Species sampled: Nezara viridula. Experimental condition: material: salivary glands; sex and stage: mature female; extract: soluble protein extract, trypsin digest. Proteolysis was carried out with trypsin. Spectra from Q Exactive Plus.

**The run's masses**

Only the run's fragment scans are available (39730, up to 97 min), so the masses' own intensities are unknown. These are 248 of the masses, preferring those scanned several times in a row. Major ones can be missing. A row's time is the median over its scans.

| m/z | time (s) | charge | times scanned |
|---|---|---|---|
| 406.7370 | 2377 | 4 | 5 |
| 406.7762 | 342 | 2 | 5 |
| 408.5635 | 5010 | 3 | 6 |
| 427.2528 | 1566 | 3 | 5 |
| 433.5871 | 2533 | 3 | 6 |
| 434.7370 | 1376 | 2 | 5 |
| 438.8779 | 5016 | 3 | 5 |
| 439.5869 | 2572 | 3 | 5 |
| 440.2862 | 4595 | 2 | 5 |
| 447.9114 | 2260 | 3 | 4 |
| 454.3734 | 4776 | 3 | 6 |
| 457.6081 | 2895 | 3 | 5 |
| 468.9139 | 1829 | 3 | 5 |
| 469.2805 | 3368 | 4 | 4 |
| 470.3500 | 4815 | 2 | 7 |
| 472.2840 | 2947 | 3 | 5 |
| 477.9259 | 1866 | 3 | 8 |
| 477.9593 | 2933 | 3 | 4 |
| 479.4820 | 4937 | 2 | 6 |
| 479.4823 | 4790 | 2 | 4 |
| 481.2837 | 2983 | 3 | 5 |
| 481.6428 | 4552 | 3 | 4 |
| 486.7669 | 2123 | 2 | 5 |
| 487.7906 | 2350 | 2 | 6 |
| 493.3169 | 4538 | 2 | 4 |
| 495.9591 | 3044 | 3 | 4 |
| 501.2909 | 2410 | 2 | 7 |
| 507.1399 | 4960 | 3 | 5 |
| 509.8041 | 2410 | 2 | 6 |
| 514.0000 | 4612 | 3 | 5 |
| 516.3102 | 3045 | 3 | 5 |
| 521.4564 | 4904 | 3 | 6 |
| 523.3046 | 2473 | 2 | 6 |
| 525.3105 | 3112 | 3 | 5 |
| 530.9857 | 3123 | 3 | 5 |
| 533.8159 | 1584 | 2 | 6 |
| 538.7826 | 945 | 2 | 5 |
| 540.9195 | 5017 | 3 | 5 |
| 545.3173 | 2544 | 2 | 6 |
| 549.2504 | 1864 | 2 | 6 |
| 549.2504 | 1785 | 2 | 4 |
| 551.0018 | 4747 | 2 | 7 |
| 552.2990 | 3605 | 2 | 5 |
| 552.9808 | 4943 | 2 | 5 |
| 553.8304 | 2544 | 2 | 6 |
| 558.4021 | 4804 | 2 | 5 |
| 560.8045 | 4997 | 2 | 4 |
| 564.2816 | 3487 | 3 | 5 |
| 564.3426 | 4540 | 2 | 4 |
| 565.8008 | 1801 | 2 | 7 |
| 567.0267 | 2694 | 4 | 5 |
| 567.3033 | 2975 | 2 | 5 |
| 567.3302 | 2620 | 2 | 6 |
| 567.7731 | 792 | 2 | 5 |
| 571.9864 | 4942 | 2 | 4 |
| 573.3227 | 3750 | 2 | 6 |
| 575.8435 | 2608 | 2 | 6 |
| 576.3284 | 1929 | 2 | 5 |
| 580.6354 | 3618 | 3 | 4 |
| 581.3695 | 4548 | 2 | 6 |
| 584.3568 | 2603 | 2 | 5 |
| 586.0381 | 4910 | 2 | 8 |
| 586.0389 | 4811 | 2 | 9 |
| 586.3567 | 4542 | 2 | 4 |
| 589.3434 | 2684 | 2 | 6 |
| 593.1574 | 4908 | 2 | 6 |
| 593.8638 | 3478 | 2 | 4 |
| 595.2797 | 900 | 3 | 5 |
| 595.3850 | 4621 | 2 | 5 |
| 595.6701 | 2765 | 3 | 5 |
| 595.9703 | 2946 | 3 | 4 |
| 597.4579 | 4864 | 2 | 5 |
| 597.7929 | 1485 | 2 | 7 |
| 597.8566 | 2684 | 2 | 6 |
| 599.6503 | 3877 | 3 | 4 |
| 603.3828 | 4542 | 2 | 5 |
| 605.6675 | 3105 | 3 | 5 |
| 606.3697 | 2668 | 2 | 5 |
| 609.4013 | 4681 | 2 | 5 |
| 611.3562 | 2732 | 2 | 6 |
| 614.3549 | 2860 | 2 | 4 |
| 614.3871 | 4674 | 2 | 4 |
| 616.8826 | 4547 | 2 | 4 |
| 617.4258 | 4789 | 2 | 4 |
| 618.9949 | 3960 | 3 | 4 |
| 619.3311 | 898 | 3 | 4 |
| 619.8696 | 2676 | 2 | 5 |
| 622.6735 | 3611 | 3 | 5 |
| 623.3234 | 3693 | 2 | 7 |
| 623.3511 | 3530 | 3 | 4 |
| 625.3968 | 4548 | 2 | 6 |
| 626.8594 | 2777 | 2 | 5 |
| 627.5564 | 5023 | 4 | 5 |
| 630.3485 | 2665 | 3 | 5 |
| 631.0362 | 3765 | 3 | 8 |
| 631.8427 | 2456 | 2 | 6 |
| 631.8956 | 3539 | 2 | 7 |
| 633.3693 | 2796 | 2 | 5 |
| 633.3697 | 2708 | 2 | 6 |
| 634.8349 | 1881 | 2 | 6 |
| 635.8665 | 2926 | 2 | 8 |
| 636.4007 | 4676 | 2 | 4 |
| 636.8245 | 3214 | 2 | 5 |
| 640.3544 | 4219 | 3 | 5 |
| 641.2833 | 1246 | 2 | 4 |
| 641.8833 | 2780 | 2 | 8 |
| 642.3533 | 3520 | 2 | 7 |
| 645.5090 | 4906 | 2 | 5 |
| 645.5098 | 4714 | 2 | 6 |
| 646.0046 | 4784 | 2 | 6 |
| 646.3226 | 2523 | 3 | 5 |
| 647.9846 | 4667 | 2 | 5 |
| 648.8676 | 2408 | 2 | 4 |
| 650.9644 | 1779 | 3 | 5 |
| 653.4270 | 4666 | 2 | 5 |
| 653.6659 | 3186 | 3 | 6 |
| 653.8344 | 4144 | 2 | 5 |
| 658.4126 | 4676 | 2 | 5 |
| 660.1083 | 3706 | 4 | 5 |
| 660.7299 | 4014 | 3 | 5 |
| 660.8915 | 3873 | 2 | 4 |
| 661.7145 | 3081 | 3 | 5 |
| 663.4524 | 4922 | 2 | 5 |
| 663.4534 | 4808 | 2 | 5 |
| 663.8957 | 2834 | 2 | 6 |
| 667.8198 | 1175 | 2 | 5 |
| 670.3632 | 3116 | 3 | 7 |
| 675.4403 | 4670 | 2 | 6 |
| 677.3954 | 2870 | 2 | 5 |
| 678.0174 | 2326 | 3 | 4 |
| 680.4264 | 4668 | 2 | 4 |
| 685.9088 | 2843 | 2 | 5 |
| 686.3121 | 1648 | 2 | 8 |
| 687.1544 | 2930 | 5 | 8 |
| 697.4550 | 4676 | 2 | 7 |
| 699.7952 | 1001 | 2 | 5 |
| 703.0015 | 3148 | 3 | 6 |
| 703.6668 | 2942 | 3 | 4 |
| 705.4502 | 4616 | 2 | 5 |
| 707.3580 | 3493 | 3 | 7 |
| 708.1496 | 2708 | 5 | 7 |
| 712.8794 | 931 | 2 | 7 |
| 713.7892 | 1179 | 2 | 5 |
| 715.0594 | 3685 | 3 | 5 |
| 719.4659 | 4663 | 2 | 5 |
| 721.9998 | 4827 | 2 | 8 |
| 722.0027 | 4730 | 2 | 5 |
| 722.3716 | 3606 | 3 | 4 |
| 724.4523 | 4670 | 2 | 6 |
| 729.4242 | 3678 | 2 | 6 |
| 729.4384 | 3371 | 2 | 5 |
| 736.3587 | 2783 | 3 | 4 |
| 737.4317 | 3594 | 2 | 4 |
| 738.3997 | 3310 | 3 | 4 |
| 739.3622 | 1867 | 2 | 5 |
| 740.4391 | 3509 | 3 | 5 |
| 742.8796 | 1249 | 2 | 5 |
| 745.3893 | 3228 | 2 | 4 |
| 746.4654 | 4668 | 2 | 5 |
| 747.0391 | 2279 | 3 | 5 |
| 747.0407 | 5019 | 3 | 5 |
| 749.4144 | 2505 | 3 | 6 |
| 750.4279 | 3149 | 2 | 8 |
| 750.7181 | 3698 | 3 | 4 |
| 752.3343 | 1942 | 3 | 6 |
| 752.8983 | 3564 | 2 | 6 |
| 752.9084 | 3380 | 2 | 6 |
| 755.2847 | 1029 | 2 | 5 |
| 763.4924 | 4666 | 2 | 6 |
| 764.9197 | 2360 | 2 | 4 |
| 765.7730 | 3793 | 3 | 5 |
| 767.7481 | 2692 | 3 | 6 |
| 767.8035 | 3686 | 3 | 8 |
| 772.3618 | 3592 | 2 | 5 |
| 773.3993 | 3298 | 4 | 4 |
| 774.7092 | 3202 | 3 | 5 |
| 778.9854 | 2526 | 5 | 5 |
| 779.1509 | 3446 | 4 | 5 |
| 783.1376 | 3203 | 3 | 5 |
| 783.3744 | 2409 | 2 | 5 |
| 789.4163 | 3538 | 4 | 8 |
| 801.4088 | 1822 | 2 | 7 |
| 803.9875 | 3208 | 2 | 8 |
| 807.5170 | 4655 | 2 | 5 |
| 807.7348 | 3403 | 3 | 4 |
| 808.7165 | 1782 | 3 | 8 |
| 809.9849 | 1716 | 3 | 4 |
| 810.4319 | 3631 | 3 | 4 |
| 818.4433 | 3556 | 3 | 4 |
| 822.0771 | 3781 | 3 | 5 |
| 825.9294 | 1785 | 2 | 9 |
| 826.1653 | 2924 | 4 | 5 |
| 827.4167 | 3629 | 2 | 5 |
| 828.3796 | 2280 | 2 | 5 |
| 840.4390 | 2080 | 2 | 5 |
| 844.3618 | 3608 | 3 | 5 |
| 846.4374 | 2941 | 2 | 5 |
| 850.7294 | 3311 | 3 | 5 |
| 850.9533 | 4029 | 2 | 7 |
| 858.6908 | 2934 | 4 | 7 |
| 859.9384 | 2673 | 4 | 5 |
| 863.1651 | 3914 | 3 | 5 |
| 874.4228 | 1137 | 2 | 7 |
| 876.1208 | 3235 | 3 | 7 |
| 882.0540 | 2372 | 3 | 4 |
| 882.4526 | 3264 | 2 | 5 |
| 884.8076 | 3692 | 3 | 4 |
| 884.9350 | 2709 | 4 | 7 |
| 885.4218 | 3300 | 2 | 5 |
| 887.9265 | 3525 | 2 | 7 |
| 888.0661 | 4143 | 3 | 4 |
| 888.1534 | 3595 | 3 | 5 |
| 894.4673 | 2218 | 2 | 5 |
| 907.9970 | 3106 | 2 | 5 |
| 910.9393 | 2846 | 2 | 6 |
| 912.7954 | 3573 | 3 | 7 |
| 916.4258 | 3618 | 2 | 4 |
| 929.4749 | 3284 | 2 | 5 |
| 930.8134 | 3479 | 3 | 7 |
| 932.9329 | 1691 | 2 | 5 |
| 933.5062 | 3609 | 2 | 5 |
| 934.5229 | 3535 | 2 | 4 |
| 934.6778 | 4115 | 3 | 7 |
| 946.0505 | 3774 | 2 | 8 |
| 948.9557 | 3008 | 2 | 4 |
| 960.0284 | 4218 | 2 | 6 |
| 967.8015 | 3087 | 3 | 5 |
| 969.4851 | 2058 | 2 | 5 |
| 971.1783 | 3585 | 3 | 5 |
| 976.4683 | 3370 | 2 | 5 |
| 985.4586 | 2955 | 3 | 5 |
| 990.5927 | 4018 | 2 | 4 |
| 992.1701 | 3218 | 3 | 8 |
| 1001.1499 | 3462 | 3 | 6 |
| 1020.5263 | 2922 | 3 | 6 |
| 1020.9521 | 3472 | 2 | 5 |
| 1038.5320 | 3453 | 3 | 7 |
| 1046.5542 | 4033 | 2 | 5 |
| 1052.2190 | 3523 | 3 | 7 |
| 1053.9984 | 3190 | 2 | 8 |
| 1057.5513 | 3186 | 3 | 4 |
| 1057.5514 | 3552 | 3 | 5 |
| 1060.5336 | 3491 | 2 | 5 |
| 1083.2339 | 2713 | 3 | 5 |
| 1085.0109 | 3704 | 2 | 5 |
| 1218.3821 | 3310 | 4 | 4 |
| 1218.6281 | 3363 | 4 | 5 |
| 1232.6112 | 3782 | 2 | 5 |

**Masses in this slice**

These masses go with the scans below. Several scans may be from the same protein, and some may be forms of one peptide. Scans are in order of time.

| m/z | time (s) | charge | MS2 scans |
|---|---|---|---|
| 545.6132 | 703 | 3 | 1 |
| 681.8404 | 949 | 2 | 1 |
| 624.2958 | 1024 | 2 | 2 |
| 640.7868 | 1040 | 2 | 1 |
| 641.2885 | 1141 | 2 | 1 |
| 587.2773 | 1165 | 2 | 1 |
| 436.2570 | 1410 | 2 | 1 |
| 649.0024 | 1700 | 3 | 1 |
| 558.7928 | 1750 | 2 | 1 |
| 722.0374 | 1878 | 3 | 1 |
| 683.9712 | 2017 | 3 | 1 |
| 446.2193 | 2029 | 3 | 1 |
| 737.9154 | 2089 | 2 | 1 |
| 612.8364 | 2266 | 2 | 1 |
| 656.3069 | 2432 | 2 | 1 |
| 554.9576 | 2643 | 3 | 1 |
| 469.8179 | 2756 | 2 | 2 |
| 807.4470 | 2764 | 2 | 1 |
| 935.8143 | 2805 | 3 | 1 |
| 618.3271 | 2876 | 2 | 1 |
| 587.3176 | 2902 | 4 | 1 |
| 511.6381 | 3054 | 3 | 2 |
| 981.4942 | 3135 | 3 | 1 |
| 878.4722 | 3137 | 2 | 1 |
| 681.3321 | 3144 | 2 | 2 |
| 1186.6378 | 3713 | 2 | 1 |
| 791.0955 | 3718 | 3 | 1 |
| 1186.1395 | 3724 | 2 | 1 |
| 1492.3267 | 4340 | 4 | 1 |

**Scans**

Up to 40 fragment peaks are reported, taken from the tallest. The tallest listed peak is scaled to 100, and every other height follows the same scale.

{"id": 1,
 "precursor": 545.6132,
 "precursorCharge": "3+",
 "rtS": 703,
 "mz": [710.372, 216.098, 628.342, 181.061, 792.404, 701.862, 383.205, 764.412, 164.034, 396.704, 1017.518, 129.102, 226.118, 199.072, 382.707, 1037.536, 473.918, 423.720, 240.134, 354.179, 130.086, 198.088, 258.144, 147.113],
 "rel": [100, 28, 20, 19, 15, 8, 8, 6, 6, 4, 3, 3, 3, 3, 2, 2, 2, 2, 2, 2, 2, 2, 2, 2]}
Peptide call: SQPERPSPQPQQQK 0.90
Source protein: Tetratricopeptide repeat protein 14 (NEZAVI_LOCUS100, A0A9P0GYU4)
Fragment annotation: y12++ (710.372) | b2 (216.098) | y5 (628.342) | y12-NH3++ (701.862) | internal PER (383.205) | y1-H2O (129.102) | internal QP (226.118) | b2-NH3 (199.072) | y9 (1037.536) | y12+++ (473.918) | internal QPQ (354.179) | y1-NH3 (130.086) | b2-H2O (198.088) | y2-NH3 (258.144) | y1 (147.113)

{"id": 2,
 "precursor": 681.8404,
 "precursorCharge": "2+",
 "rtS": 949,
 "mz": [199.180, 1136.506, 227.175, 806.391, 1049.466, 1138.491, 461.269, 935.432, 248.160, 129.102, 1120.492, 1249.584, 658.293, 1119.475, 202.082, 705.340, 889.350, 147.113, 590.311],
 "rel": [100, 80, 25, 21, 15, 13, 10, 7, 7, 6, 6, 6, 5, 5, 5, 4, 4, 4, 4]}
Peptide call: IISNETDENVTK 0.99
Source protein: Mitochondrial 28S ribosomal protein S27 (NEZAVI_LOCUS2017, A0A9P0H310)
Fragment annotation: a2 (199.180) | y10 (1136.506) | b2 (227.175) | y7 (806.391) | y9 (1049.466) | y4 (461.269) | y8 (935.432) | y2 (248.160) | y1-H2O (129.102) | y11 (1249.584) | y10-NH3 (1119.475) | internal SN (202.082) | y6 (705.340) | y1 (147.113) | y5 (590.311)

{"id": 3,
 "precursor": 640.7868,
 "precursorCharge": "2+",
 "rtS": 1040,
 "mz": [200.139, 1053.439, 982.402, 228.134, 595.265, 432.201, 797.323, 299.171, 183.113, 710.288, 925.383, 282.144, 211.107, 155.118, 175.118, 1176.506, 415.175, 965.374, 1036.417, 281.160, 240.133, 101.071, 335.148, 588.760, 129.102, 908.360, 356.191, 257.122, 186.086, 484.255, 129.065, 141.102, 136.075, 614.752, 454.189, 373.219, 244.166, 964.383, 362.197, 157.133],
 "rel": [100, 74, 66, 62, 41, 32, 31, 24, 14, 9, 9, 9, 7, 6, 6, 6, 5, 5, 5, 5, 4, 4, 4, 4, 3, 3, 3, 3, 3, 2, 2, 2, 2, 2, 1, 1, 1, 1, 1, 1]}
Peptide call: NLAGQSDYPC[Carbamidomethyl]R 0.99
Source protein: Transmembrane 9 superfamily member (NEZAVI_LOCUS15442, A0A9P0HUC3)
Fragment annotation: a2 (200.139) | y9 (1053.439) | y8 (982.402) | b2 (228.134) | y4 (595.265) | y3 (432.201) | y6 (797.323) | b3 (299.171) | y5 (710.288) | y7 (925.383) | b3-NH3 (282.144) | b2-NH3 (211.107) | y1 (175.118) | y3-NH3 (415.175) | y8-NH3 (965.374) | y9-NH3 (1036.417) | b3-H2O (281.160) | immonium Q (101.071) | y2 (335.148) | y7-NH3 (908.360) | b4 (356.191) | internal AGQ (257.122) | internal GQ (186.086) | b5 (484.255) | internal AG (129.065) | immonium Y (136.075) | y7-H2O++ (454.189) | y8-H2O (964.383)

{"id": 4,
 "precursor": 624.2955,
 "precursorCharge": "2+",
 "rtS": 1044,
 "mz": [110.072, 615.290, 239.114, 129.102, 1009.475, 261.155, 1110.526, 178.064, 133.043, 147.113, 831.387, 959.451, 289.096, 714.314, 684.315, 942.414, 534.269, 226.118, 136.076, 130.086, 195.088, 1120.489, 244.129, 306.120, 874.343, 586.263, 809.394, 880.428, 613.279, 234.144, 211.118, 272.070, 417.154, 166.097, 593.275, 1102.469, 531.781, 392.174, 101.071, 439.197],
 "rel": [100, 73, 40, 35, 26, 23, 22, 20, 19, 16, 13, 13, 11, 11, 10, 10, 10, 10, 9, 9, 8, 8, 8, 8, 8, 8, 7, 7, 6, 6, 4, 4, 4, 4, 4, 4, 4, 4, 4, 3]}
Peptide call: HTEAFQC[Carbamidomethyl]LNK 0.99
Source protein: Tetratricopeptide repeat protein 14 (NEZAVI_LOCUS100, A0A9P0GYU4)
Fragment annotation: immonium H (110.072) | precursor-H2O++ (615.290) | b2 (239.114) | y1-H2O (129.102) | y8 (1009.475) | y2 (261.155) | y9 (1110.526) | immonium C(cam) (133.043) | y1 (147.113) | internal QC[Carbamidomethyl] (289.096) | b6 (714.314) | y4 (534.269) | y1-NH3 (130.086) | y2-NH3 (244.129) | b7 (874.343) | b5 (586.263) | y6 (809.394) | y7 (880.428) | a2 (211.118) | immonium Q (101.071) | b4 (439.197)

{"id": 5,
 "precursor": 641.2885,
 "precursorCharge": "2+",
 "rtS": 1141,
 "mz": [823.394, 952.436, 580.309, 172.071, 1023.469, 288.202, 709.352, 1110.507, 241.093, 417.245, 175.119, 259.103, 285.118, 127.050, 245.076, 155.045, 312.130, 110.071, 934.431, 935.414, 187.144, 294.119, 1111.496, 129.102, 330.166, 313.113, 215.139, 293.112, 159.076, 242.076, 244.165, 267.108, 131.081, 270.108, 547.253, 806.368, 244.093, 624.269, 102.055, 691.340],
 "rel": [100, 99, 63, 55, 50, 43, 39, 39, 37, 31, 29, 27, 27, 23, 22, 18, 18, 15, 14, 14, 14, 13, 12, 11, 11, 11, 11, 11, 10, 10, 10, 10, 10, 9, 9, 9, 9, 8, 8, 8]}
Peptide call: GNSAENEYELR 0.99
Source protein: Tetratricopeptide repeat protein 14 (NEZAVI_LOCUS100, A0A9P0GYU4)
Fragment annotation: y6 (823.394) | y7 (952.436) | y4 (580.309) | b2 (172.071) | y8 (1023.469) | y2 (288.202) | y5 (709.352) | y9 (1110.507) | b3-H2O (241.093) | y3 (417.245) | y1 (175.119) | b3 (259.103) | b2-NH3 (155.045) | b4-H2O (312.130) | y7-H2O (934.431) | y7-NH3 (935.414) | b4-NH3 (313.113) | internal EY (293.112) | internal SA (159.076) | b3-NH3 (242.076) | internal SA-CO (131.081) | y6-NH3 (806.368) | internal EN (244.093) | immonium E (102.055) | y5-H2O (691.340)

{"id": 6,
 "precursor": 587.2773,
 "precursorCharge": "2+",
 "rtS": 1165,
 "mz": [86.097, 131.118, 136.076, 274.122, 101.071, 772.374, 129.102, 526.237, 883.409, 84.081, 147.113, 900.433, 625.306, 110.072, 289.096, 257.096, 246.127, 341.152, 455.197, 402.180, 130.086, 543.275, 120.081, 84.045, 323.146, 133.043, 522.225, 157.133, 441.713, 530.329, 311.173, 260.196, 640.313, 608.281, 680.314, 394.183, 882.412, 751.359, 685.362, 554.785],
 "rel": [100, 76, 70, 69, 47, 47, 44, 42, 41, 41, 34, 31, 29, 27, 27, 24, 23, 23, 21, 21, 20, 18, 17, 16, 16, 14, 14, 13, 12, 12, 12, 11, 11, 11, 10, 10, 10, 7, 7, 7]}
Peptide call: LC[Carbamidomethyl]QFVANHAN 0.99
Source protein: Tetratricopeptide repeat protein 14 (NEZAVI_LOCUS100, A0A9P0GYU4)
Fragment annotation: immonium L/I (86.097) | b2 (274.122) | immonium Q (101.071) | y7 (772.374) | y5 (526.237) | y8-NH3 (883.409) | y8 (900.433) | y6 (625.306) | immonium H (110.072) | internal C[Carbamidomethyl]Q (289.096) | a2 (246.127) | y4 (455.197) | b3 (402.180) | immonium F (120.081) | immonium Q-NH3 (84.045) | y3-H2O (323.146) | immonium C(cam) (133.043) | y9-NH3++ (522.225) | y6-NH3 (608.281) | internal ANHA (394.183)

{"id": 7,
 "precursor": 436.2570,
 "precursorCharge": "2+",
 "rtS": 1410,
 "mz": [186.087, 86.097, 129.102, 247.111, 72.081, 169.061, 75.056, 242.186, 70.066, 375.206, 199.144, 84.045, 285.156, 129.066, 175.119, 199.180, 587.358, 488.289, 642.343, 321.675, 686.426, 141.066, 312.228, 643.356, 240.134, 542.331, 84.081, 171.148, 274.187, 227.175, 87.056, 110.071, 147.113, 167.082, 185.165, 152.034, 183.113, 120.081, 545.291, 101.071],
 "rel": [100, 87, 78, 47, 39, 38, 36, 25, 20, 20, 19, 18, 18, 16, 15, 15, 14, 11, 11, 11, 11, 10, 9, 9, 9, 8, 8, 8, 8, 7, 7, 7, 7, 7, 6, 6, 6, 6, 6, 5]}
Peptide call: ANVVANRK 0.50
Source protein: Neuropeptide (NEZAVI_LOCUS13409, A0A9P0MUP4), if the peptide is right
Fragment annotation: b2 (186.087) | y1-H2O (129.102) | immonium V (72.081) | b2-NH3 (169.061) | b3 (285.156) | y5 (587.358) | y4 (488.289) | y6 (686.426) | immonium K-NH3 (84.081) | immonium N (87.056) | y1 (147.113)

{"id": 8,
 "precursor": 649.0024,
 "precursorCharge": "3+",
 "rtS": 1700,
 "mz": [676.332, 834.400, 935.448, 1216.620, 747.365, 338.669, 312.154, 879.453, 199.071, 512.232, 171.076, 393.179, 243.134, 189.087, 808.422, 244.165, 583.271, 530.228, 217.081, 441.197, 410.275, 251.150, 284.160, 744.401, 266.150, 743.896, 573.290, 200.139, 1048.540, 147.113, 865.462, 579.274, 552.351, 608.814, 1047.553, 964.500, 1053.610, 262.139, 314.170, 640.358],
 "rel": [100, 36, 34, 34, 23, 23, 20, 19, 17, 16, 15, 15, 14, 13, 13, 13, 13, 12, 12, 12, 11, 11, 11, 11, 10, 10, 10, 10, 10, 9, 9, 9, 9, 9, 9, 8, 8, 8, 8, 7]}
Peptide call: ESLEAAKPAITSAPSVMDK 0.99
Source protein: Tetratricopeptide repeat protein 14 (NEZAVI_LOCUS100, A0A9P0GYU4)
Fragment annotation: y6 (676.332) | y8 (834.400) | y9 (935.448) | y12 (1216.620) | y7 (747.365) | y6++ (338.669) | b3-H2O (312.154) | b9-H2O (879.453) | b2-H2O (199.071) | b5-H2O (512.232) | y3 (393.179) | internal LE (243.134) | a2 (189.087) | y16++ (808.422) | b6-H2O (583.271) | internal PSVMD (530.228) | b2 (217.081) | b4-H2O (441.197) | internal KPAI (410.275) | internal PSV (284.160) | y15++ isotope (744.401) | internal PSV-H2O (266.150) | y15++ (743.896) | internal AK (200.139) | y10 (1048.540) | y1 (147.113) | y5 (579.274) | y12++ (608.814) | y2 (262.139) | internal LEA (314.170)

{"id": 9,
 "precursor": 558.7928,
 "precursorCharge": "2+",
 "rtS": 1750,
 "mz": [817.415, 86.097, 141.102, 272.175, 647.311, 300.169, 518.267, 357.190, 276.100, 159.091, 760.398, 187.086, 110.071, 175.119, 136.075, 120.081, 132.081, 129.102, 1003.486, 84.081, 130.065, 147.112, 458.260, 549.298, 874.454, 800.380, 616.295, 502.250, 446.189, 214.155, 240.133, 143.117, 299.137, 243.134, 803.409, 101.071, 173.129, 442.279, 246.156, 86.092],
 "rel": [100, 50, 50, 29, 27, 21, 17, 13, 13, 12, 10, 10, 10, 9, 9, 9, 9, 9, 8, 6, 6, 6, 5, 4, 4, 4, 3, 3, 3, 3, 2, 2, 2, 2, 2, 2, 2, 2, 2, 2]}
Peptide call: LWGIESQQR 0.99
Source protein: SUMO-activating enzyme subunit 1 (NEZAVI_LOCUS5775, A0A9P0EJ38)
Fragment annotation: y7 (817.415) | immonium L/I (86.097) | a2 (272.175) | y5 (647.311) | b2 (300.169) | y4 (518.267) | b3 (357.190) | immonium W (159.091) | y6 (760.398) | y1 (175.119) | y8 (1003.486) | y7-NH3 (800.380) | y8++ (502.250) | internal IE (243.134) | immonium Q (101.071)

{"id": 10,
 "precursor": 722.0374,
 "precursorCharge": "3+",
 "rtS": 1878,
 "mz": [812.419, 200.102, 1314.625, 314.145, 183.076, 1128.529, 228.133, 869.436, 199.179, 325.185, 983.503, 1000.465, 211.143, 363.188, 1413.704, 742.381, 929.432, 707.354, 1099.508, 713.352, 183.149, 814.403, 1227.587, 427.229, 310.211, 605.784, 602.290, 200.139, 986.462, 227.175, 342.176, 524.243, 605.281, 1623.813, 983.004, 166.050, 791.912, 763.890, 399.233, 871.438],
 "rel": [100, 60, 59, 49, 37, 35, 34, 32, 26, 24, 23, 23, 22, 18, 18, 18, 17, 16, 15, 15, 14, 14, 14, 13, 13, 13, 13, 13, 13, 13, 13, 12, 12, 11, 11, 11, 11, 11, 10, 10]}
Peptide call: AQNLNPLVSVQADTHNVSEK 0.99
Source protein: SUMO-activating enzyme subunit 1 (NEZAVI_LOCUS5775, A0A9P0EJ38)
Fragment annotation: y15++ (812.419) | b2 (200.102) | y12 (1314.625) | b3 (314.145) | b2-NH3 (183.076) | y10 (1128.529) | internal NL (228.133) | y16++ (869.436) | internal LNP (325.185) | y18++ isotope (983.503) | y9 (1000.465) | internal PL (211.143) | y3 (363.188) | y13 (1413.704) | y8 (929.432) | y13++ (707.354) | y6 (713.352) | internal PL-CO (183.149) | y7 (814.403) | y11 (1227.587) | b4 (427.229) | internal PLV (310.211) | y11-NH3++ (605.784) | internal NL-CO (200.139) | internal NLN (342.176) | b5-NH3 (524.243) | y15 (1623.813) | y18++ (983.004) | y14++ (763.890) | a4 (399.233)

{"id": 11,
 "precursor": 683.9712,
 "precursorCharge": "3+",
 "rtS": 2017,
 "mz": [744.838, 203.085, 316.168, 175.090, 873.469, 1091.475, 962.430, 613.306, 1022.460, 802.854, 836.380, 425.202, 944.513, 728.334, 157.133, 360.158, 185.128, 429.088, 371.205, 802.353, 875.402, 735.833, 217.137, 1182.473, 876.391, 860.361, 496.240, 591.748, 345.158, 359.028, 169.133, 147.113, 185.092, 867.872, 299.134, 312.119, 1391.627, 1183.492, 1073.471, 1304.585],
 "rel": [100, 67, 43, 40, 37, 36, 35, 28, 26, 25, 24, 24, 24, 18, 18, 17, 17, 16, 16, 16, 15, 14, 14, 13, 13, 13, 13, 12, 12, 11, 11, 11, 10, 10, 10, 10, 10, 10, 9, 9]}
Peptide call: MALMDPSGGVESFDGNASHK 0.99
Source protein: Tetratricopeptide repeat protein 14 (NEZAVI_LOCUS100, A0A9P0GYU4)
Fragment annotation: y15++ (744.838) | b2 (203.085) | b3 (316.168) | a2 (175.090) | y10 (1091.475) | y9 (962.430) | y6 (613.306) | y16++ isotope (802.854) | y7 (728.334) | internal AL-CO (157.133) | internal LMD (360.158) | internal AL (185.128) | y3 (371.205) | y16++ (802.353) | y8 (875.402) | y15-H2O++ (735.833) | b9 (860.361) | y1 (147.113) | internal PS (185.092) | y17++ (867.872) | internal PSGG (299.134) | y14 (1391.627) | y10-H2O (1073.471) | y13 (1304.585)

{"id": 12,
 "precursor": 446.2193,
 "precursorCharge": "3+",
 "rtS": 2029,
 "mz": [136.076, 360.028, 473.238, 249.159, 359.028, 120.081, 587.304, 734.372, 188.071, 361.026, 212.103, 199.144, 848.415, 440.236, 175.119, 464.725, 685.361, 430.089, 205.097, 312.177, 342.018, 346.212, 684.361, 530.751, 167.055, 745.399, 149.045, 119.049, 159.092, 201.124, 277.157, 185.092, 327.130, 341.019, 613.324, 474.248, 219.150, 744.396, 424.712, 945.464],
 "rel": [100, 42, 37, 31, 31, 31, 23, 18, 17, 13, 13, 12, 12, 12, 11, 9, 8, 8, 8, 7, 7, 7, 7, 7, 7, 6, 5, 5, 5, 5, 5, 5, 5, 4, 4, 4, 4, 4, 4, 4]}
Peptide call: YLDPNFFQHR 0.99
Source protein: Transmembrane 9 superfamily member (NEZAVI_LOCUS15442, A0A9P0HUC3)
Fragment annotation: immonium Y (136.076) | y7++ (473.238) | a2 (249.159) | immonium F (120.081) | y4 (587.304) | y5 (734.372) | internal PN (212.103) | y6 (848.415) | y3 (440.236) | y1 (175.119) | y7-NH3++ (464.725) | y2 (312.177) | y8++ (530.751) | b2 (277.157) | internal DPN (327.130) | y6++ (424.712) | y7 (945.464)

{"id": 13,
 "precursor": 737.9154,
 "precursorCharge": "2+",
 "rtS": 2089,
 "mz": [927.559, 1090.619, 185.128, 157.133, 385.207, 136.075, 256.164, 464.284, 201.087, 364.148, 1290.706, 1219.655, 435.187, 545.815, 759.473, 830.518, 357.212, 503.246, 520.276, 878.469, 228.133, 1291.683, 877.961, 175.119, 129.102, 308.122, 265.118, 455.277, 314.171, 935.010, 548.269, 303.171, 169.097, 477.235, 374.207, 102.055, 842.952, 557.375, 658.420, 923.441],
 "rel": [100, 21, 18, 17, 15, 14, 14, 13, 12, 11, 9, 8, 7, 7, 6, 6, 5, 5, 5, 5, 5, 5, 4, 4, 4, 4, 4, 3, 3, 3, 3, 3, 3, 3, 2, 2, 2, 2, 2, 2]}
Peptide call: AIAEYPATTAVLVR 0.99
Source protein: Probable methylthioribulose-1-phosphate dehydratase (NEZAVI_LOCUS1407, A0A9P0E829)
Fragment annotation: y9 (927.559) | y10 (1090.619) | b2 (185.128) | a2 (157.133) | b4 (385.207) | immonium Y (136.075) | b3 (256.164) | y9++ (464.284) | internal AE (201.087) | internal AEY (364.148) | y12 (1290.706) | y11 (1219.655) | y10++ (545.815) | y7 (759.473) | a4 (357.212) | a5 (520.276) | y1 (175.119) | y9-H2O++ (455.277) | internal IAE (314.171) | b5 (548.269) | internal PA (169.097) | internal IAEY (477.235) | immonium E (102.055) | y5 (557.375) | y6 (658.420)

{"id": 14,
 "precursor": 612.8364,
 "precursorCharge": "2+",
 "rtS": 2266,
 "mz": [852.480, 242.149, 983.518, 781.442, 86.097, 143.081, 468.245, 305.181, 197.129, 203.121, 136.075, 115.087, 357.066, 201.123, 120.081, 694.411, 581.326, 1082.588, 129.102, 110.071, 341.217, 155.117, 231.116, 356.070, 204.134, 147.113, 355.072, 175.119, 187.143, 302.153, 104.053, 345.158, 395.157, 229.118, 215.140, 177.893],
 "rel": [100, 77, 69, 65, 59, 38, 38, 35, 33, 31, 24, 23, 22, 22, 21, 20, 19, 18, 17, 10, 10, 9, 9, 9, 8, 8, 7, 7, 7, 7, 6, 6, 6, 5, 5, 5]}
Peptide call: AAVMASLLYTGK 0.99
Source protein: Probable methylthioribulose-1-phosphate dehydratase (NEZAVI_LOCUS1407, A0A9P0E829)
Fragment annotation: y8 (852.480) | b3 (242.149) | y9 (983.518) | y7 (781.442) | immonium L/I (86.097) | b2 (143.081) | y4 (468.245) | y3 (305.181) | internal VM-CO (203.121) | immonium Y (136.075) | a2 (115.087) | internal SL (201.123) | y6 (694.411) | y5 (581.326) | y10 (1082.588) | y1-H2O (129.102) | internal VM (231.116) | y2 (204.134) | y1 (147.113) | internal AVM (302.153) | immonium M (104.053)

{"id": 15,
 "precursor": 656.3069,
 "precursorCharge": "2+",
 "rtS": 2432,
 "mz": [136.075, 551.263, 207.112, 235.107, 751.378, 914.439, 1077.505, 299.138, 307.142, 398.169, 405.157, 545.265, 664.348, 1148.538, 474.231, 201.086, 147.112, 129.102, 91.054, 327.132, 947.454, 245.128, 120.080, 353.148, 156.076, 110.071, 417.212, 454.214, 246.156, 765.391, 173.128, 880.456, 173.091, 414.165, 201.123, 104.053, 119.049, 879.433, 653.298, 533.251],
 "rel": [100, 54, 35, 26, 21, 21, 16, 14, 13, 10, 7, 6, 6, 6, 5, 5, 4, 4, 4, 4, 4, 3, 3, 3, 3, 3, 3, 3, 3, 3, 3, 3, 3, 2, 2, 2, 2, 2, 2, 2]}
Peptide call: YAYYSLPFC[Carbamidomethyl]K 0.99
Source protein: Transmembrane 9 superfamily member (NEZAVI_LOCUS15442, A0A9P0HUC3)
Fragment annotation: immonium Y (136.075) | y4 (551.263) | a2 (207.112) | b2 (235.107) | y6 (751.378) | y7 (914.439) | y8 (1077.505) | internal YY-CO (299.138) | y2 (307.142) | b3 (398.169) | internal PFC[Carbamidomethyl] (405.157) | y5 (664.348) | y9 (1148.538) | y1 (147.112) | y1-H2O (129.102) | internal YY (327.132) | internal PF (245.128) | immonium F (120.080) | y3 (454.214) | internal SL-CO (173.128) | internal YYS (414.165) | internal SL (201.123) | y4-H2O (533.251)

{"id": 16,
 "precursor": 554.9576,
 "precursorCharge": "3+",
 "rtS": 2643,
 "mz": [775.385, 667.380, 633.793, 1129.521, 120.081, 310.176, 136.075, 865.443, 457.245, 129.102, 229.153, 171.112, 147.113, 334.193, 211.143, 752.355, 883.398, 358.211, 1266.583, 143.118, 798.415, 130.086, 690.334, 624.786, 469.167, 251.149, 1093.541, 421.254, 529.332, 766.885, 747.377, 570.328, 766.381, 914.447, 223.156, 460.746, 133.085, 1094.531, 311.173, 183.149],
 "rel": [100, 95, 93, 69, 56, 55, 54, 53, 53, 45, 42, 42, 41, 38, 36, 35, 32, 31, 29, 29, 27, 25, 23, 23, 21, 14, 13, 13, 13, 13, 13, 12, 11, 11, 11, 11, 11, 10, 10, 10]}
Peptide call: LGLIHSEDMPLFYK 0.99
Source protein: Tetratricopeptide repeat protein 14 (NEZAVI_LOCUS100, A0A9P0GYU4)
Fragment annotation: y13++ (775.385) | y5 (667.380) | y10++ (633.793) | y9 (1129.521) | immonium F (120.081) | y2 (310.176) | immonium Y (136.075) | b8 (865.443) | y3 (457.245) | y1-H2O (129.102) | b2 (171.112) | y1 (147.113) | y5++ (334.193) | internal PL (211.143) | internal PLF (358.211) | y10 (1266.583) | a2 (143.118) | y6 (798.415) | y1-NH3 (130.086) | y11++ (690.334) | y10-H2O++ (624.786) | internal HSED (469.167) | internal IH (251.149) | b10 (1093.541) | internal GLIH (421.254) | y13-NH3++ (766.885) | y4 (570.328) | y13-H2O++ (766.381) | internal IH-CO (223.156) | internal PL-CO (183.149)

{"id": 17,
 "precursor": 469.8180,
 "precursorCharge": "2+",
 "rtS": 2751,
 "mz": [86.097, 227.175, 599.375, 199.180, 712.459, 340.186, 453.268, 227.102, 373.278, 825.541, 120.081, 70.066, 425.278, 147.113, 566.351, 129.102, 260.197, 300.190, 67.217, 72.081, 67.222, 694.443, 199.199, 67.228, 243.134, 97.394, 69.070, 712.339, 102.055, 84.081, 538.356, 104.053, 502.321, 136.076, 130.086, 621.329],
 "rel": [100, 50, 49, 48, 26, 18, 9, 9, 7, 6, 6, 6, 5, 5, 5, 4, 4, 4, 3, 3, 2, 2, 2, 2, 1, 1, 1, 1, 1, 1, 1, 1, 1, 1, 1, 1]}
Peptide call: ILIPELLK 0.99
Source protein: Probable methylthioribulose-1-phosphate dehydratase (NEZAVI_LOCUS1407, A0A9P0E829)
Fragment annotation: immonium L/I (86.097) | b2 (227.175) | y5 (599.375) | a2 (199.180) | y6 (712.459) | internal IPE (340.186) | internal LIPE (453.268) | internal PE (227.102) | y3 (373.278) | y7 (825.541) | immonium P (70.066) | y1 (147.113) | b5 (566.351) | y1-H2O (129.102) | y2 (260.197) | y5++ (300.190) | y6-H2O (694.443) | internal EL (243.134) | immonium E (102.055) | immonium K-NH3 (84.081) | a5 (538.356) | y4 (502.321) | y1-NH3 (130.086)

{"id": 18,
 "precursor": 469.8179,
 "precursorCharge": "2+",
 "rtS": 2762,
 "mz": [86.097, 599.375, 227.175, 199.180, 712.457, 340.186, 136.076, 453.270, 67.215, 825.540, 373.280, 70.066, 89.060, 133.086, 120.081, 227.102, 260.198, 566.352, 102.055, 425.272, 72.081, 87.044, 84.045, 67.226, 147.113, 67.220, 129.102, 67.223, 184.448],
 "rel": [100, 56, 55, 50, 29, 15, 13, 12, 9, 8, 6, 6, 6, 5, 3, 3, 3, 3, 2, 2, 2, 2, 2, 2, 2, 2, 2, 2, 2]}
The same precursor as scan 17 and at about the same time. Shared peaks include scan 17's b2, b5, y1, y2, y3, y5, y6 and y7.
Peptide call: ILIPELLK 0.99
Source protein: Probable methylthioribulose-1-phosphate dehydratase (NEZAVI_LOCUS1407, A0A9P0E829)
Fragment annotation: immonium L/I (86.097) | y5 (599.375) | b2 (227.175) | a2 (199.180) | y6 (712.457) | internal IPE (340.186) | internal LIPE (453.270) | y7 (825.540) | y3 (373.280) | immonium P (70.066) | internal PE (227.102) | y2 (260.198) | b5 (566.352) | immonium E (102.055) | immonium E-H2O (84.045) | y1 (147.113) | y1-H2O (129.102)

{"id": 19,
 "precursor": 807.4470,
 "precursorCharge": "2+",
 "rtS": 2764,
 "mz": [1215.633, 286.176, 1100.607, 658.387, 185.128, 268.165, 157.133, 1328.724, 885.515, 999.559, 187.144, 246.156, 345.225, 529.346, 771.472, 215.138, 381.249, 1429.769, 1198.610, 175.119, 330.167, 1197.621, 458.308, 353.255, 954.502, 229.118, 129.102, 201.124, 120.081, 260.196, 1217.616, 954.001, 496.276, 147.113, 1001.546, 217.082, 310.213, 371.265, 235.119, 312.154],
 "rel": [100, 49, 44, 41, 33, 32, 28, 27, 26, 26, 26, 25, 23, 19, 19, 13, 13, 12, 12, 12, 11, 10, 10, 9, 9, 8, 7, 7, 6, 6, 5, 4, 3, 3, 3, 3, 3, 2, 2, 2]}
Peptide call: ALTIDTNNIEALVAR 0.99
Source protein: Tetratricopeptide repeat protein 14 (NEZAVI_LOCUS100, A0A9P0GYU4)
Fragment annotation: y11 (1215.633) | b3 (286.176) | y10 (1100.607) | y6 (658.387) | b2 (185.128) | b3-H2O (268.165) | a2 (157.133) | y12 (1328.724) | y8 (885.515) | y9 (999.559) | internal LT-CO (187.144) | y2 (246.156) | y3 (345.225) | y5 (529.346) | y7 (771.472) | internal LT (215.138) | b4-H2O (381.249) | y13 (1429.769) | y11-NH3 (1198.610) | y1 (175.119) | internal TID (330.167) | y11-H2O (1197.621) | y4 (458.308) | internal ID (229.118) | internal ID-CO (201.124) | b5-H2O (496.276) | internal DT (217.082) | internal TID-H2O (312.154)

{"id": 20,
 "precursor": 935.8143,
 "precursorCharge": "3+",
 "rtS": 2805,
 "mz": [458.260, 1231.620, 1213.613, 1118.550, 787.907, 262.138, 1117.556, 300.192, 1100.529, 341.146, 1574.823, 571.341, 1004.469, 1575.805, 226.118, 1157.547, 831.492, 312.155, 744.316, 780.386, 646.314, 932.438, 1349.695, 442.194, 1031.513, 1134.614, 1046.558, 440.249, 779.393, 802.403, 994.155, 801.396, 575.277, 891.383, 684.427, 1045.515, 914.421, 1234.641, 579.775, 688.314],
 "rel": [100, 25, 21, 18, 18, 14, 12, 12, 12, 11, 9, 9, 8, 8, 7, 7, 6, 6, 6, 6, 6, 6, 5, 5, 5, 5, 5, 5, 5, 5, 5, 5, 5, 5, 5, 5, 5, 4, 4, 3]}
Peptide call: SVLMLDDKESIPQDTSSQFLIPVDK 0.90
Source protein: SUMO-activating enzyme subunit 1 (NEZAVI_LOCUS5775, A0A9P0EJ38)
Fragment annotation: y4 (458.260) | b11 (1231.620) | b11-H2O (1213.613) | b10 (1118.550) | y14++ (787.907) | y2 (262.138) | b3 (300.192) | b10-H2O (1100.529) | internal PQD (341.146) | y14 (1574.823) | y5 (571.341) | internal PQ (226.118) | y7 (831.492) | internal PVD (312.155) | y12 (1349.695) | internal PQDT (442.194) | b9 (1031.513) | y4-H2O (440.249) | y14-NH3++ (779.393) | y6 (684.427)

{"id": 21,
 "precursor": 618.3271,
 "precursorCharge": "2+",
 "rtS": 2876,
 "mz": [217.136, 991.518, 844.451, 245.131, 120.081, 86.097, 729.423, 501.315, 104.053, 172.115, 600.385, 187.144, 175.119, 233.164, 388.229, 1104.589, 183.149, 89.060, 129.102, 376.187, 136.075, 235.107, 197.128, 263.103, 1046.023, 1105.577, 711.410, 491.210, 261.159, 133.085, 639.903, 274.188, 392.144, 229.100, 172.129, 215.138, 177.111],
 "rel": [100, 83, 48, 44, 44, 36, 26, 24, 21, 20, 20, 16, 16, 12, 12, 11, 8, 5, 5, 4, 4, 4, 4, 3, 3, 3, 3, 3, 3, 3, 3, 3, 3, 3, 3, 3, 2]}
Peptide call: MLFDEVLNVR 0.99
Source protein: Tetratricopeptide repeat protein 14 (NEZAVI_LOCUS100, A0A9P0GYU4)
Fragment annotation: a2 (217.136) | y8 (991.518) | y7 (844.451) | b2 (245.131) | immonium F (120.081) | immonium L/I (86.097) | y6 (729.423) | y4 (501.315) | immonium M (104.053) | y5 (600.385) | y1 (175.119) | internal LF-CO (233.164) | y3 (388.229) | y9 (1104.589) | internal LFD (376.187) | internal FD-CO (235.107) | internal FD (263.103) | y6-H2O (711.410) | internal FDEV (491.210) | internal LF (261.159) | y2 (274.188) | internal FDE (392.144)

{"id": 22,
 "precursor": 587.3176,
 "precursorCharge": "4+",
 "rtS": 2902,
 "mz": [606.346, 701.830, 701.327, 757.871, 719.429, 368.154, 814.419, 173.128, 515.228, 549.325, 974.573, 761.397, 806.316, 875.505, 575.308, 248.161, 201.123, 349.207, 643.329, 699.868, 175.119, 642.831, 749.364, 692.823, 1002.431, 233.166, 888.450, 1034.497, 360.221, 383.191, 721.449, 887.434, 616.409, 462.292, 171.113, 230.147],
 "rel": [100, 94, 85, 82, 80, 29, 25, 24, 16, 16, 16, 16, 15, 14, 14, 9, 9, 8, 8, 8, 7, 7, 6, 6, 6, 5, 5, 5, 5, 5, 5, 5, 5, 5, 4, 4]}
Peptide call: TEHFFNSIRPGDLILGSLTTK 0.99
Source protein: Tetratricopeptide repeat protein 14 (NEZAVI_LOCUS100, A0A9P0GYU4)
Fragment annotation: y6 (606.346) | b12++ isotope (701.830) | b12++ (701.327) | b13++ (757.871) | y7 (719.429) | b3 (368.154) | b14++ (814.419) | internal SI-CO (173.128) | b4 (515.228) | y5 (549.325) | y2 (248.161) | internal SI (201.123) | y3 (349.207) | b13-NH3++ (749.364) | b12-NH3++ (692.823) | y7++ (360.221) | internal PGDL (383.191) | y4 (462.292) | internal LG (171.113) | y2-H2O (230.147)

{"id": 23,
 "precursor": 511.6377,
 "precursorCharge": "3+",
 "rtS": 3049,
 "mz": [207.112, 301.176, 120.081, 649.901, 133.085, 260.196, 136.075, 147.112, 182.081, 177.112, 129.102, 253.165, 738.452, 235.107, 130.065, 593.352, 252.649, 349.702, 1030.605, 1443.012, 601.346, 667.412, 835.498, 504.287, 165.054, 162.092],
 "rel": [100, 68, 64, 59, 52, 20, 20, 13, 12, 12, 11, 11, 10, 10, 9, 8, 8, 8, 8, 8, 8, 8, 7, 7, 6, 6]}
Peptide call: SFIRPPPAFFILK 0.99
Source protein: SUMO-activating enzyme subunit 1 (NEZAVI_LOCUS5775, A0A9P0EJ38)
Fragment annotation: a2 (207.112) | b5++ (301.176) | immonium F (120.081) | y11++ (649.901) | y2 (260.196) | y1 (147.112) | y1-H2O (129.102) | y6 (738.452) | b2 (235.107) | y10++ (593.352) | b4++ (252.649) | b6++ (349.702) | b5 (601.346) | y5 (667.412) | y7 (835.498) | b4 (504.287)

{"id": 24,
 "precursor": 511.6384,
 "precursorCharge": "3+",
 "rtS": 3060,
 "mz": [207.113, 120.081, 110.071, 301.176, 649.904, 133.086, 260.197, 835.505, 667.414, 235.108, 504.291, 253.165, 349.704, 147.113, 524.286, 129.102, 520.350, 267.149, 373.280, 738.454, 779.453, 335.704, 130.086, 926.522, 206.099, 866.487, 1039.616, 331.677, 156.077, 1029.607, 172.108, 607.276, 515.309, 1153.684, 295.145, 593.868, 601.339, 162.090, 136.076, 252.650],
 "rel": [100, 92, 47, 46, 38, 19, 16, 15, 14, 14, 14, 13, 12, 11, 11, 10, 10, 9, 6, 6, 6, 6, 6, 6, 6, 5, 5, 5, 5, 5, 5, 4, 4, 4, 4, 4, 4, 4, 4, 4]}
The same precursor as scan 23 and at about the same time. Recurring here: scan 23's b5++, b6++, y1, y2, y5, y6, y7 and y11++.
Peptide call: SFIRPPPAFFILK 0.99
Source protein: SUMO-activating enzyme subunit 1 (NEZAVI_LOCUS5775, A0A9P0EJ38)
Fragment annotation: a2 (207.113) | immonium F (120.081) | b5++ (301.176) | y11++ (649.904) | y2 (260.197) | y7 (835.505) | y5 (667.414) | b2 (235.108) | b4 (504.291) | b6++ (349.704) | y1 (147.113) | y1-H2O (129.102) | y4 (520.350) | internal FF-CO (267.149) | y3 (373.280) | y6 (738.454) | y1-NH3 (130.086) | b8 (866.487) | y9 (1029.607) | y9++ (515.309) | internal FF (295.145) | b5 (601.339) | b4++ (252.650)

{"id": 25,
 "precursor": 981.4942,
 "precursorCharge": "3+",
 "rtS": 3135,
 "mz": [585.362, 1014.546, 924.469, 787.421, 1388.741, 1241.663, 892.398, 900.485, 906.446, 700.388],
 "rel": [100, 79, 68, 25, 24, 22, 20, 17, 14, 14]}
Peptide call: TKIETTSYPSMESVFNINLSDPEVIK 0.90
Source protein: SUMO-activating enzyme subunit 1 (NEZAVI_LOCUS5775, A0A9P0EJ38)
Fragment annotation: y5 (585.362) | y9 (1014.546) | b8 (924.469) | y7 (787.421) | y12 (1388.741) | y6 (700.388)

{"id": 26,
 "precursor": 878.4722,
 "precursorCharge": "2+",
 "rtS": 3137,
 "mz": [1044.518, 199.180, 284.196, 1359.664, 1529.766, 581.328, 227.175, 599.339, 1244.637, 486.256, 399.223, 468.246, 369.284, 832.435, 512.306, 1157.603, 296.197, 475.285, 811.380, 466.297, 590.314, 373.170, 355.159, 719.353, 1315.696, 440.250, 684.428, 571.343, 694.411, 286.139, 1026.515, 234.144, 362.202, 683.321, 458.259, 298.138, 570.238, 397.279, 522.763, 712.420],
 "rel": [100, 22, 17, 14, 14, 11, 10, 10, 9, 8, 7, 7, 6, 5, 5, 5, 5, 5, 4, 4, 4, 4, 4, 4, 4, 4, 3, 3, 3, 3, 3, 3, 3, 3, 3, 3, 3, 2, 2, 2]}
Peptide call: LIGLDSIPDLEDLQSK 0.99
Source protein: Tetratricopeptide repeat protein 14 (NEZAVI_LOCUS100, A0A9P0GYU4)
Fragment annotation: y9 (1044.518) | a2 (199.180) | b3 (284.196) | y12 (1359.664) | y14 (1529.766) | b6-H2O (581.328) | b2 (227.175) | b6 (599.339) | y11 (1244.637) | internal IGLD (399.223) | a4 (369.284) | y7 (832.435) | b5 (512.306) | y10 (1157.603) | y4 (475.285) | y5 (590.314) | internal GLDS (373.170) | y6 (719.353) | a7 (684.428) | a6 (571.343) | b7-H2O (694.411) | internal GLD (286.139) | y9-H2O (1026.515) | y2 (234.144) | y3 (362.202) | internal PDLEDL (683.321) | y4-NH3 (458.259) | internal PDLED (570.238) | b4 (397.279) | y9++ (522.763) | b7 (712.420)

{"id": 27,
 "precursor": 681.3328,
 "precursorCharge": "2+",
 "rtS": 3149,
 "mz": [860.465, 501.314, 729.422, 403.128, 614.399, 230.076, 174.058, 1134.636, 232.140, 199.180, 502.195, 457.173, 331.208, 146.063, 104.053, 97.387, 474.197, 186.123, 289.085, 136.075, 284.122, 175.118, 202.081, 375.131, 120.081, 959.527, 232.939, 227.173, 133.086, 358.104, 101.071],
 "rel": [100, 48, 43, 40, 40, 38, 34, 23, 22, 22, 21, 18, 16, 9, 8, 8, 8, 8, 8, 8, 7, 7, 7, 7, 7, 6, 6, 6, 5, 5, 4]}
Peptide call: [Acetyl]-MDNVMDIGLVGR 0.99
Source protein: Tetratricopeptide repeat protein 14 (NEZAVI_LOCUS100, A0A9P0GYU4)
Fragment annotation: y8 (860.465) | y5 (501.314) | y7 (729.422) | b3 (403.128) | y6 (614.399) | internal DN (230.076) | b1 (174.058) | y2 (232.140) | b4 (502.195) | y3 (331.208) | a1 (146.063) | immonium M (104.053) | a4 (474.197) | b2 (289.085) | y1 (175.118) | internal DN-CO (202.081) | a3 (375.131) | y9 (959.527)

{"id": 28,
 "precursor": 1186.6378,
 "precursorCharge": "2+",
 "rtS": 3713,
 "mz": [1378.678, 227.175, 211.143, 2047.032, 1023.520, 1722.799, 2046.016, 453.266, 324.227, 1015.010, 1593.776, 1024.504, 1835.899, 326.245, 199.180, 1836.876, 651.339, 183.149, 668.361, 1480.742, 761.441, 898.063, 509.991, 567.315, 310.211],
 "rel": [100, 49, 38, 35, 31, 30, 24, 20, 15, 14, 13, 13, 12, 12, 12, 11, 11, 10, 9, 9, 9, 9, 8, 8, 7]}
Peptide call: LIVPIIENTPFEEDLTESLAK via the M+1 peak 0.90
Source protein: Probable methylthioribulose-1-phosphate dehydratase (NEZAVI_LOCUS1407, A0A9P0E829)
Fragment annotation: y12 (1378.678) | b2 (227.175) | internal PI (211.143) | y18 isotope (2047.032) | y18++ (1023.520) | y15 (1722.799) | y18 (2046.016) | internal PII (324.227) | y18-NH3++ (1015.010) | y14 (1593.776) | y16 (1835.899) | b3 (326.245) | a2 (199.180) | internal PI-CO (183.149) | internal PIIENT (668.361) | y7 (761.441) | internal PIIEN (567.315) | internal IVP (310.211)

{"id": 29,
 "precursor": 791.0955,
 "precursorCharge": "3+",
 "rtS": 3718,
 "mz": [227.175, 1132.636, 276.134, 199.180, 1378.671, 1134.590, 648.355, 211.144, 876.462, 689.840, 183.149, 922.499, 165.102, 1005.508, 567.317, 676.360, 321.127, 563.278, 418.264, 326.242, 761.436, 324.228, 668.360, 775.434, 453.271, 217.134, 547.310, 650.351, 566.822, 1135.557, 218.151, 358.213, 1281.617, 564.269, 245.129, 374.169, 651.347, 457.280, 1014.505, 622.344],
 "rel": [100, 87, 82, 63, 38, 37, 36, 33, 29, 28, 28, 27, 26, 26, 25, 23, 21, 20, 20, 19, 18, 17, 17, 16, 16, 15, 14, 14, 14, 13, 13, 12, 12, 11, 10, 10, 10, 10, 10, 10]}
Peptide call: LIVPIIENTPFEEDLTESLAK 0.99
Source protein: Probable methylthioribulose-1-phosphate dehydratase (NEZAVI_LOCUS1407, A0A9P0E829)
Fragment annotation: b2 (227.175) | a2 (199.180) | y12 (1378.671) | y6 (648.355) | internal PI (211.144) | y8 (876.462) | y12++ (689.840) | internal PI-CO (183.149) | y9 (1005.508) | internal PIIEN (567.317) | y4 (418.264) | b3 (326.242) | y7 (761.436) | internal PII (324.228) | internal PIIENT (668.360) | internal PIIE (453.271) | internal PF-CO (217.134) | y5 (547.310) | y2 (218.151) | y11 (1281.617) | internal PF (245.129) | internal PFE (374.169) | y18-H2O++ (1014.505)

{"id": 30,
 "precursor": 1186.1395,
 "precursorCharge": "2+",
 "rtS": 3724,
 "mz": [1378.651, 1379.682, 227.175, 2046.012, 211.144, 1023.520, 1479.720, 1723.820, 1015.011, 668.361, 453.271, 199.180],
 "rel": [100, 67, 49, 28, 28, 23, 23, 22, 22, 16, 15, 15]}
Peptide call: LIVPIIENTPFEEDLTESLAK 0.60
Source protein: Probable methylthioribulose-1-phosphate dehydratase (NEZAVI_LOCUS1407, A0A9P0E829), if the peptide is right
Fragment annotation: y12 (1378.651) | b2 (227.175) | y18 (2046.012) | internal PI (211.144) | y18++ (1023.520) | y13 (1479.720) | y18-NH3++ (1015.011) | internal PIIENT (668.361) | internal PIIE (453.271) | a2 (199.180)

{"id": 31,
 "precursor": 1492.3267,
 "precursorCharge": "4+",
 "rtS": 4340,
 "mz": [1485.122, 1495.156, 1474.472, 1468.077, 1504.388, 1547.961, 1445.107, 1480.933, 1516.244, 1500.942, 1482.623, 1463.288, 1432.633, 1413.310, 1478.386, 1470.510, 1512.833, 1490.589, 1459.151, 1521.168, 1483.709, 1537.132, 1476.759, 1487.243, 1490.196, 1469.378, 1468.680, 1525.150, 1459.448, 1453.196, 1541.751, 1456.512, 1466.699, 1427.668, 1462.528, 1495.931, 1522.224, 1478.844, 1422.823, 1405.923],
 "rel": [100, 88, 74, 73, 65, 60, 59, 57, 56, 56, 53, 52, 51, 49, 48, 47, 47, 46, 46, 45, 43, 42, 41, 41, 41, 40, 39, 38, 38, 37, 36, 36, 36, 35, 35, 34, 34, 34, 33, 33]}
Peptide call: unidentified

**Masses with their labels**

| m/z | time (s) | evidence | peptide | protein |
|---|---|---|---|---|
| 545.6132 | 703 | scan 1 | SQPERPSPQPQQQK | Tetratricopeptide repeat protein 14 (A0A9P0GYU4) |
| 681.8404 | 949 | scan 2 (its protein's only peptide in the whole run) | IISNETDENVTK | Mitochondrial 28S ribosomal protein S27 (A0A9P0H310) (rests on one peptide) |
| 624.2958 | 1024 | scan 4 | HTEAFQC[Carbamidomethyl]LNK | Tetratricopeptide repeat protein 14 (A0A9P0GYU4) |
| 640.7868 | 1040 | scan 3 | NLAGQSDYPC[Carbamidomethyl]R | Transmembrane 9 superfamily member (A0A9P0HUC3) |
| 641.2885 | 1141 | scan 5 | GNSAENEYELR | Tetratricopeptide repeat protein 14 (A0A9P0GYU4) |
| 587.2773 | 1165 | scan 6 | LC[Carbamidomethyl]QFVANHAN | Tetratricopeptide repeat protein 14 (A0A9P0GYU4) |
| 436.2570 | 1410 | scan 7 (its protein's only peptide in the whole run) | ANVVANRK (only a guess) | Neuropeptide (A0A9P0MUP4), if the peptide is right (rests on one peptide) |
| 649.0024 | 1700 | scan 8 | ESLEAAKPAITSAPSVMDK | Tetratricopeptide repeat protein 14 (A0A9P0GYU4) |
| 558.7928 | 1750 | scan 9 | LWGIESQQR | SUMO-activating enzyme subunit 1 (A0A9P0EJ38) |
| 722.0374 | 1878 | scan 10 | AQNLNPLVSVQADTHNVSEK | SUMO-activating enzyme subunit 1 (A0A9P0EJ38) |
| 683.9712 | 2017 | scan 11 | MALMDPSGGVESFDGNASHK | Tetratricopeptide repeat protein 14 (A0A9P0GYU4) |
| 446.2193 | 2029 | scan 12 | YLDPNFFQHR | Transmembrane 9 superfamily member (A0A9P0HUC3) |
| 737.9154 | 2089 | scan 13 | AIAEYPATTAVLVR | Probable methylthioribulose-1-phosphate dehydratase (A0A9P0E829) |
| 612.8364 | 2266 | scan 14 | AAVMASLLYTGK | Probable methylthioribulose-1-phosphate dehydratase (A0A9P0E829) |
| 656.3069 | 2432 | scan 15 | YAYYSLPFC[Carbamidomethyl]K | Transmembrane 9 superfamily member (A0A9P0HUC3) |
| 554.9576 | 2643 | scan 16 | LGLIHSEDMPLFYK | Tetratricopeptide repeat protein 14 (A0A9P0GYU4) |
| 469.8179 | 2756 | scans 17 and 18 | ILIPELLK | Probable methylthioribulose-1-phosphate dehydratase (A0A9P0E829) |
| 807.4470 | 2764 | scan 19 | ALTIDTNNIEALVAR | Tetratricopeptide repeat protein 14 (A0A9P0GYU4) |
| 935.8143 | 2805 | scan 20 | SVLMLDDKESIPQDTSSQFLIPVDK | SUMO-activating enzyme subunit 1 (A0A9P0EJ38) |
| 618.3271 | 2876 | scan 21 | MLFDEVLNVR | Tetratricopeptide repeat protein 14 (A0A9P0GYU4) |
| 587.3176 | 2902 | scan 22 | TEHFFNSIRPGDLILGSLTTK | Tetratricopeptide repeat protein 14 (A0A9P0GYU4) |
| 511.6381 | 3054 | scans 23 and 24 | SFIRPPPAFFILK | SUMO-activating enzyme subunit 1 (A0A9P0EJ38) |
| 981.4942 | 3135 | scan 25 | TKIETTSYPSMESVFNINLSDPEVIK | SUMO-activating enzyme subunit 1 (A0A9P0EJ38) |
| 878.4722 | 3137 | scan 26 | LIGLDSIPDLEDLQSK | Tetratricopeptide repeat protein 14 (A0A9P0GYU4) |
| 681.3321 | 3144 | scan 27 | [Acetyl]-MDNVMDIGLVGR | Tetratricopeptide repeat protein 14 (A0A9P0GYU4) |
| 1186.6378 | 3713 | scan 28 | LIVPIIENTPFEEDLTESLAK via the M+1 peak | Probable methylthioribulose-1-phosphate dehydratase (A0A9P0E829) |
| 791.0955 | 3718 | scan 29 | LIVPIIENTPFEEDLTESLAK | Probable methylthioribulose-1-phosphate dehydratase (A0A9P0E829) |
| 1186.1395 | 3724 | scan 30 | LIVPIIENTPFEEDLTESLAK (uncertain) | Probable methylthioribulose-1-phosphate dehydratase (A0A9P0E829), if the peptide is right |
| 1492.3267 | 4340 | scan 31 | unlabelled | - |

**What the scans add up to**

- Scans 1, 4, 5, 6, 8, 11, 16, 19, 21, 22, 26 and 27: 12 peptides of Tetratricopeptide repeat protein 14 (NEZAVI_LOCUS100, A0A9P0GYU4). These scans cover residues 1-12, 65-84, 120-140, 224-237, 321-345, 536-555, 589-599, 696-711, 788-801 and 869-887 of its 1176 residues.
- Scans 3, 12 and 15: 3 peptides of Transmembrane 9 superfamily member (NEZAVI_LOCUS15442, A0A9P0HUC3). These scans cover residues 49-58, 205-214 and 413-423 of its 583 residues.
- Scans 9, 10, 20, 23, 24 and 25: 5 peptides of SUMO-activating enzyme subunit 1 (NEZAVI_LOCUS5775, A0A9P0EJ38). These scans cover residues 23-31, 60-84, 97-116 and 187-225 of its 326 residues.
- Scans 13, 14, 17, 18, 28 and 29: 4 peptides of Probable methylthioribulose-1-phosphate dehydratase (NEZAVI_LOCUS1407, A0A9P0E829). These scans cover residues 8-15, 102-113 and 141-175 of its 225 residues. Scan 30 may belong here too.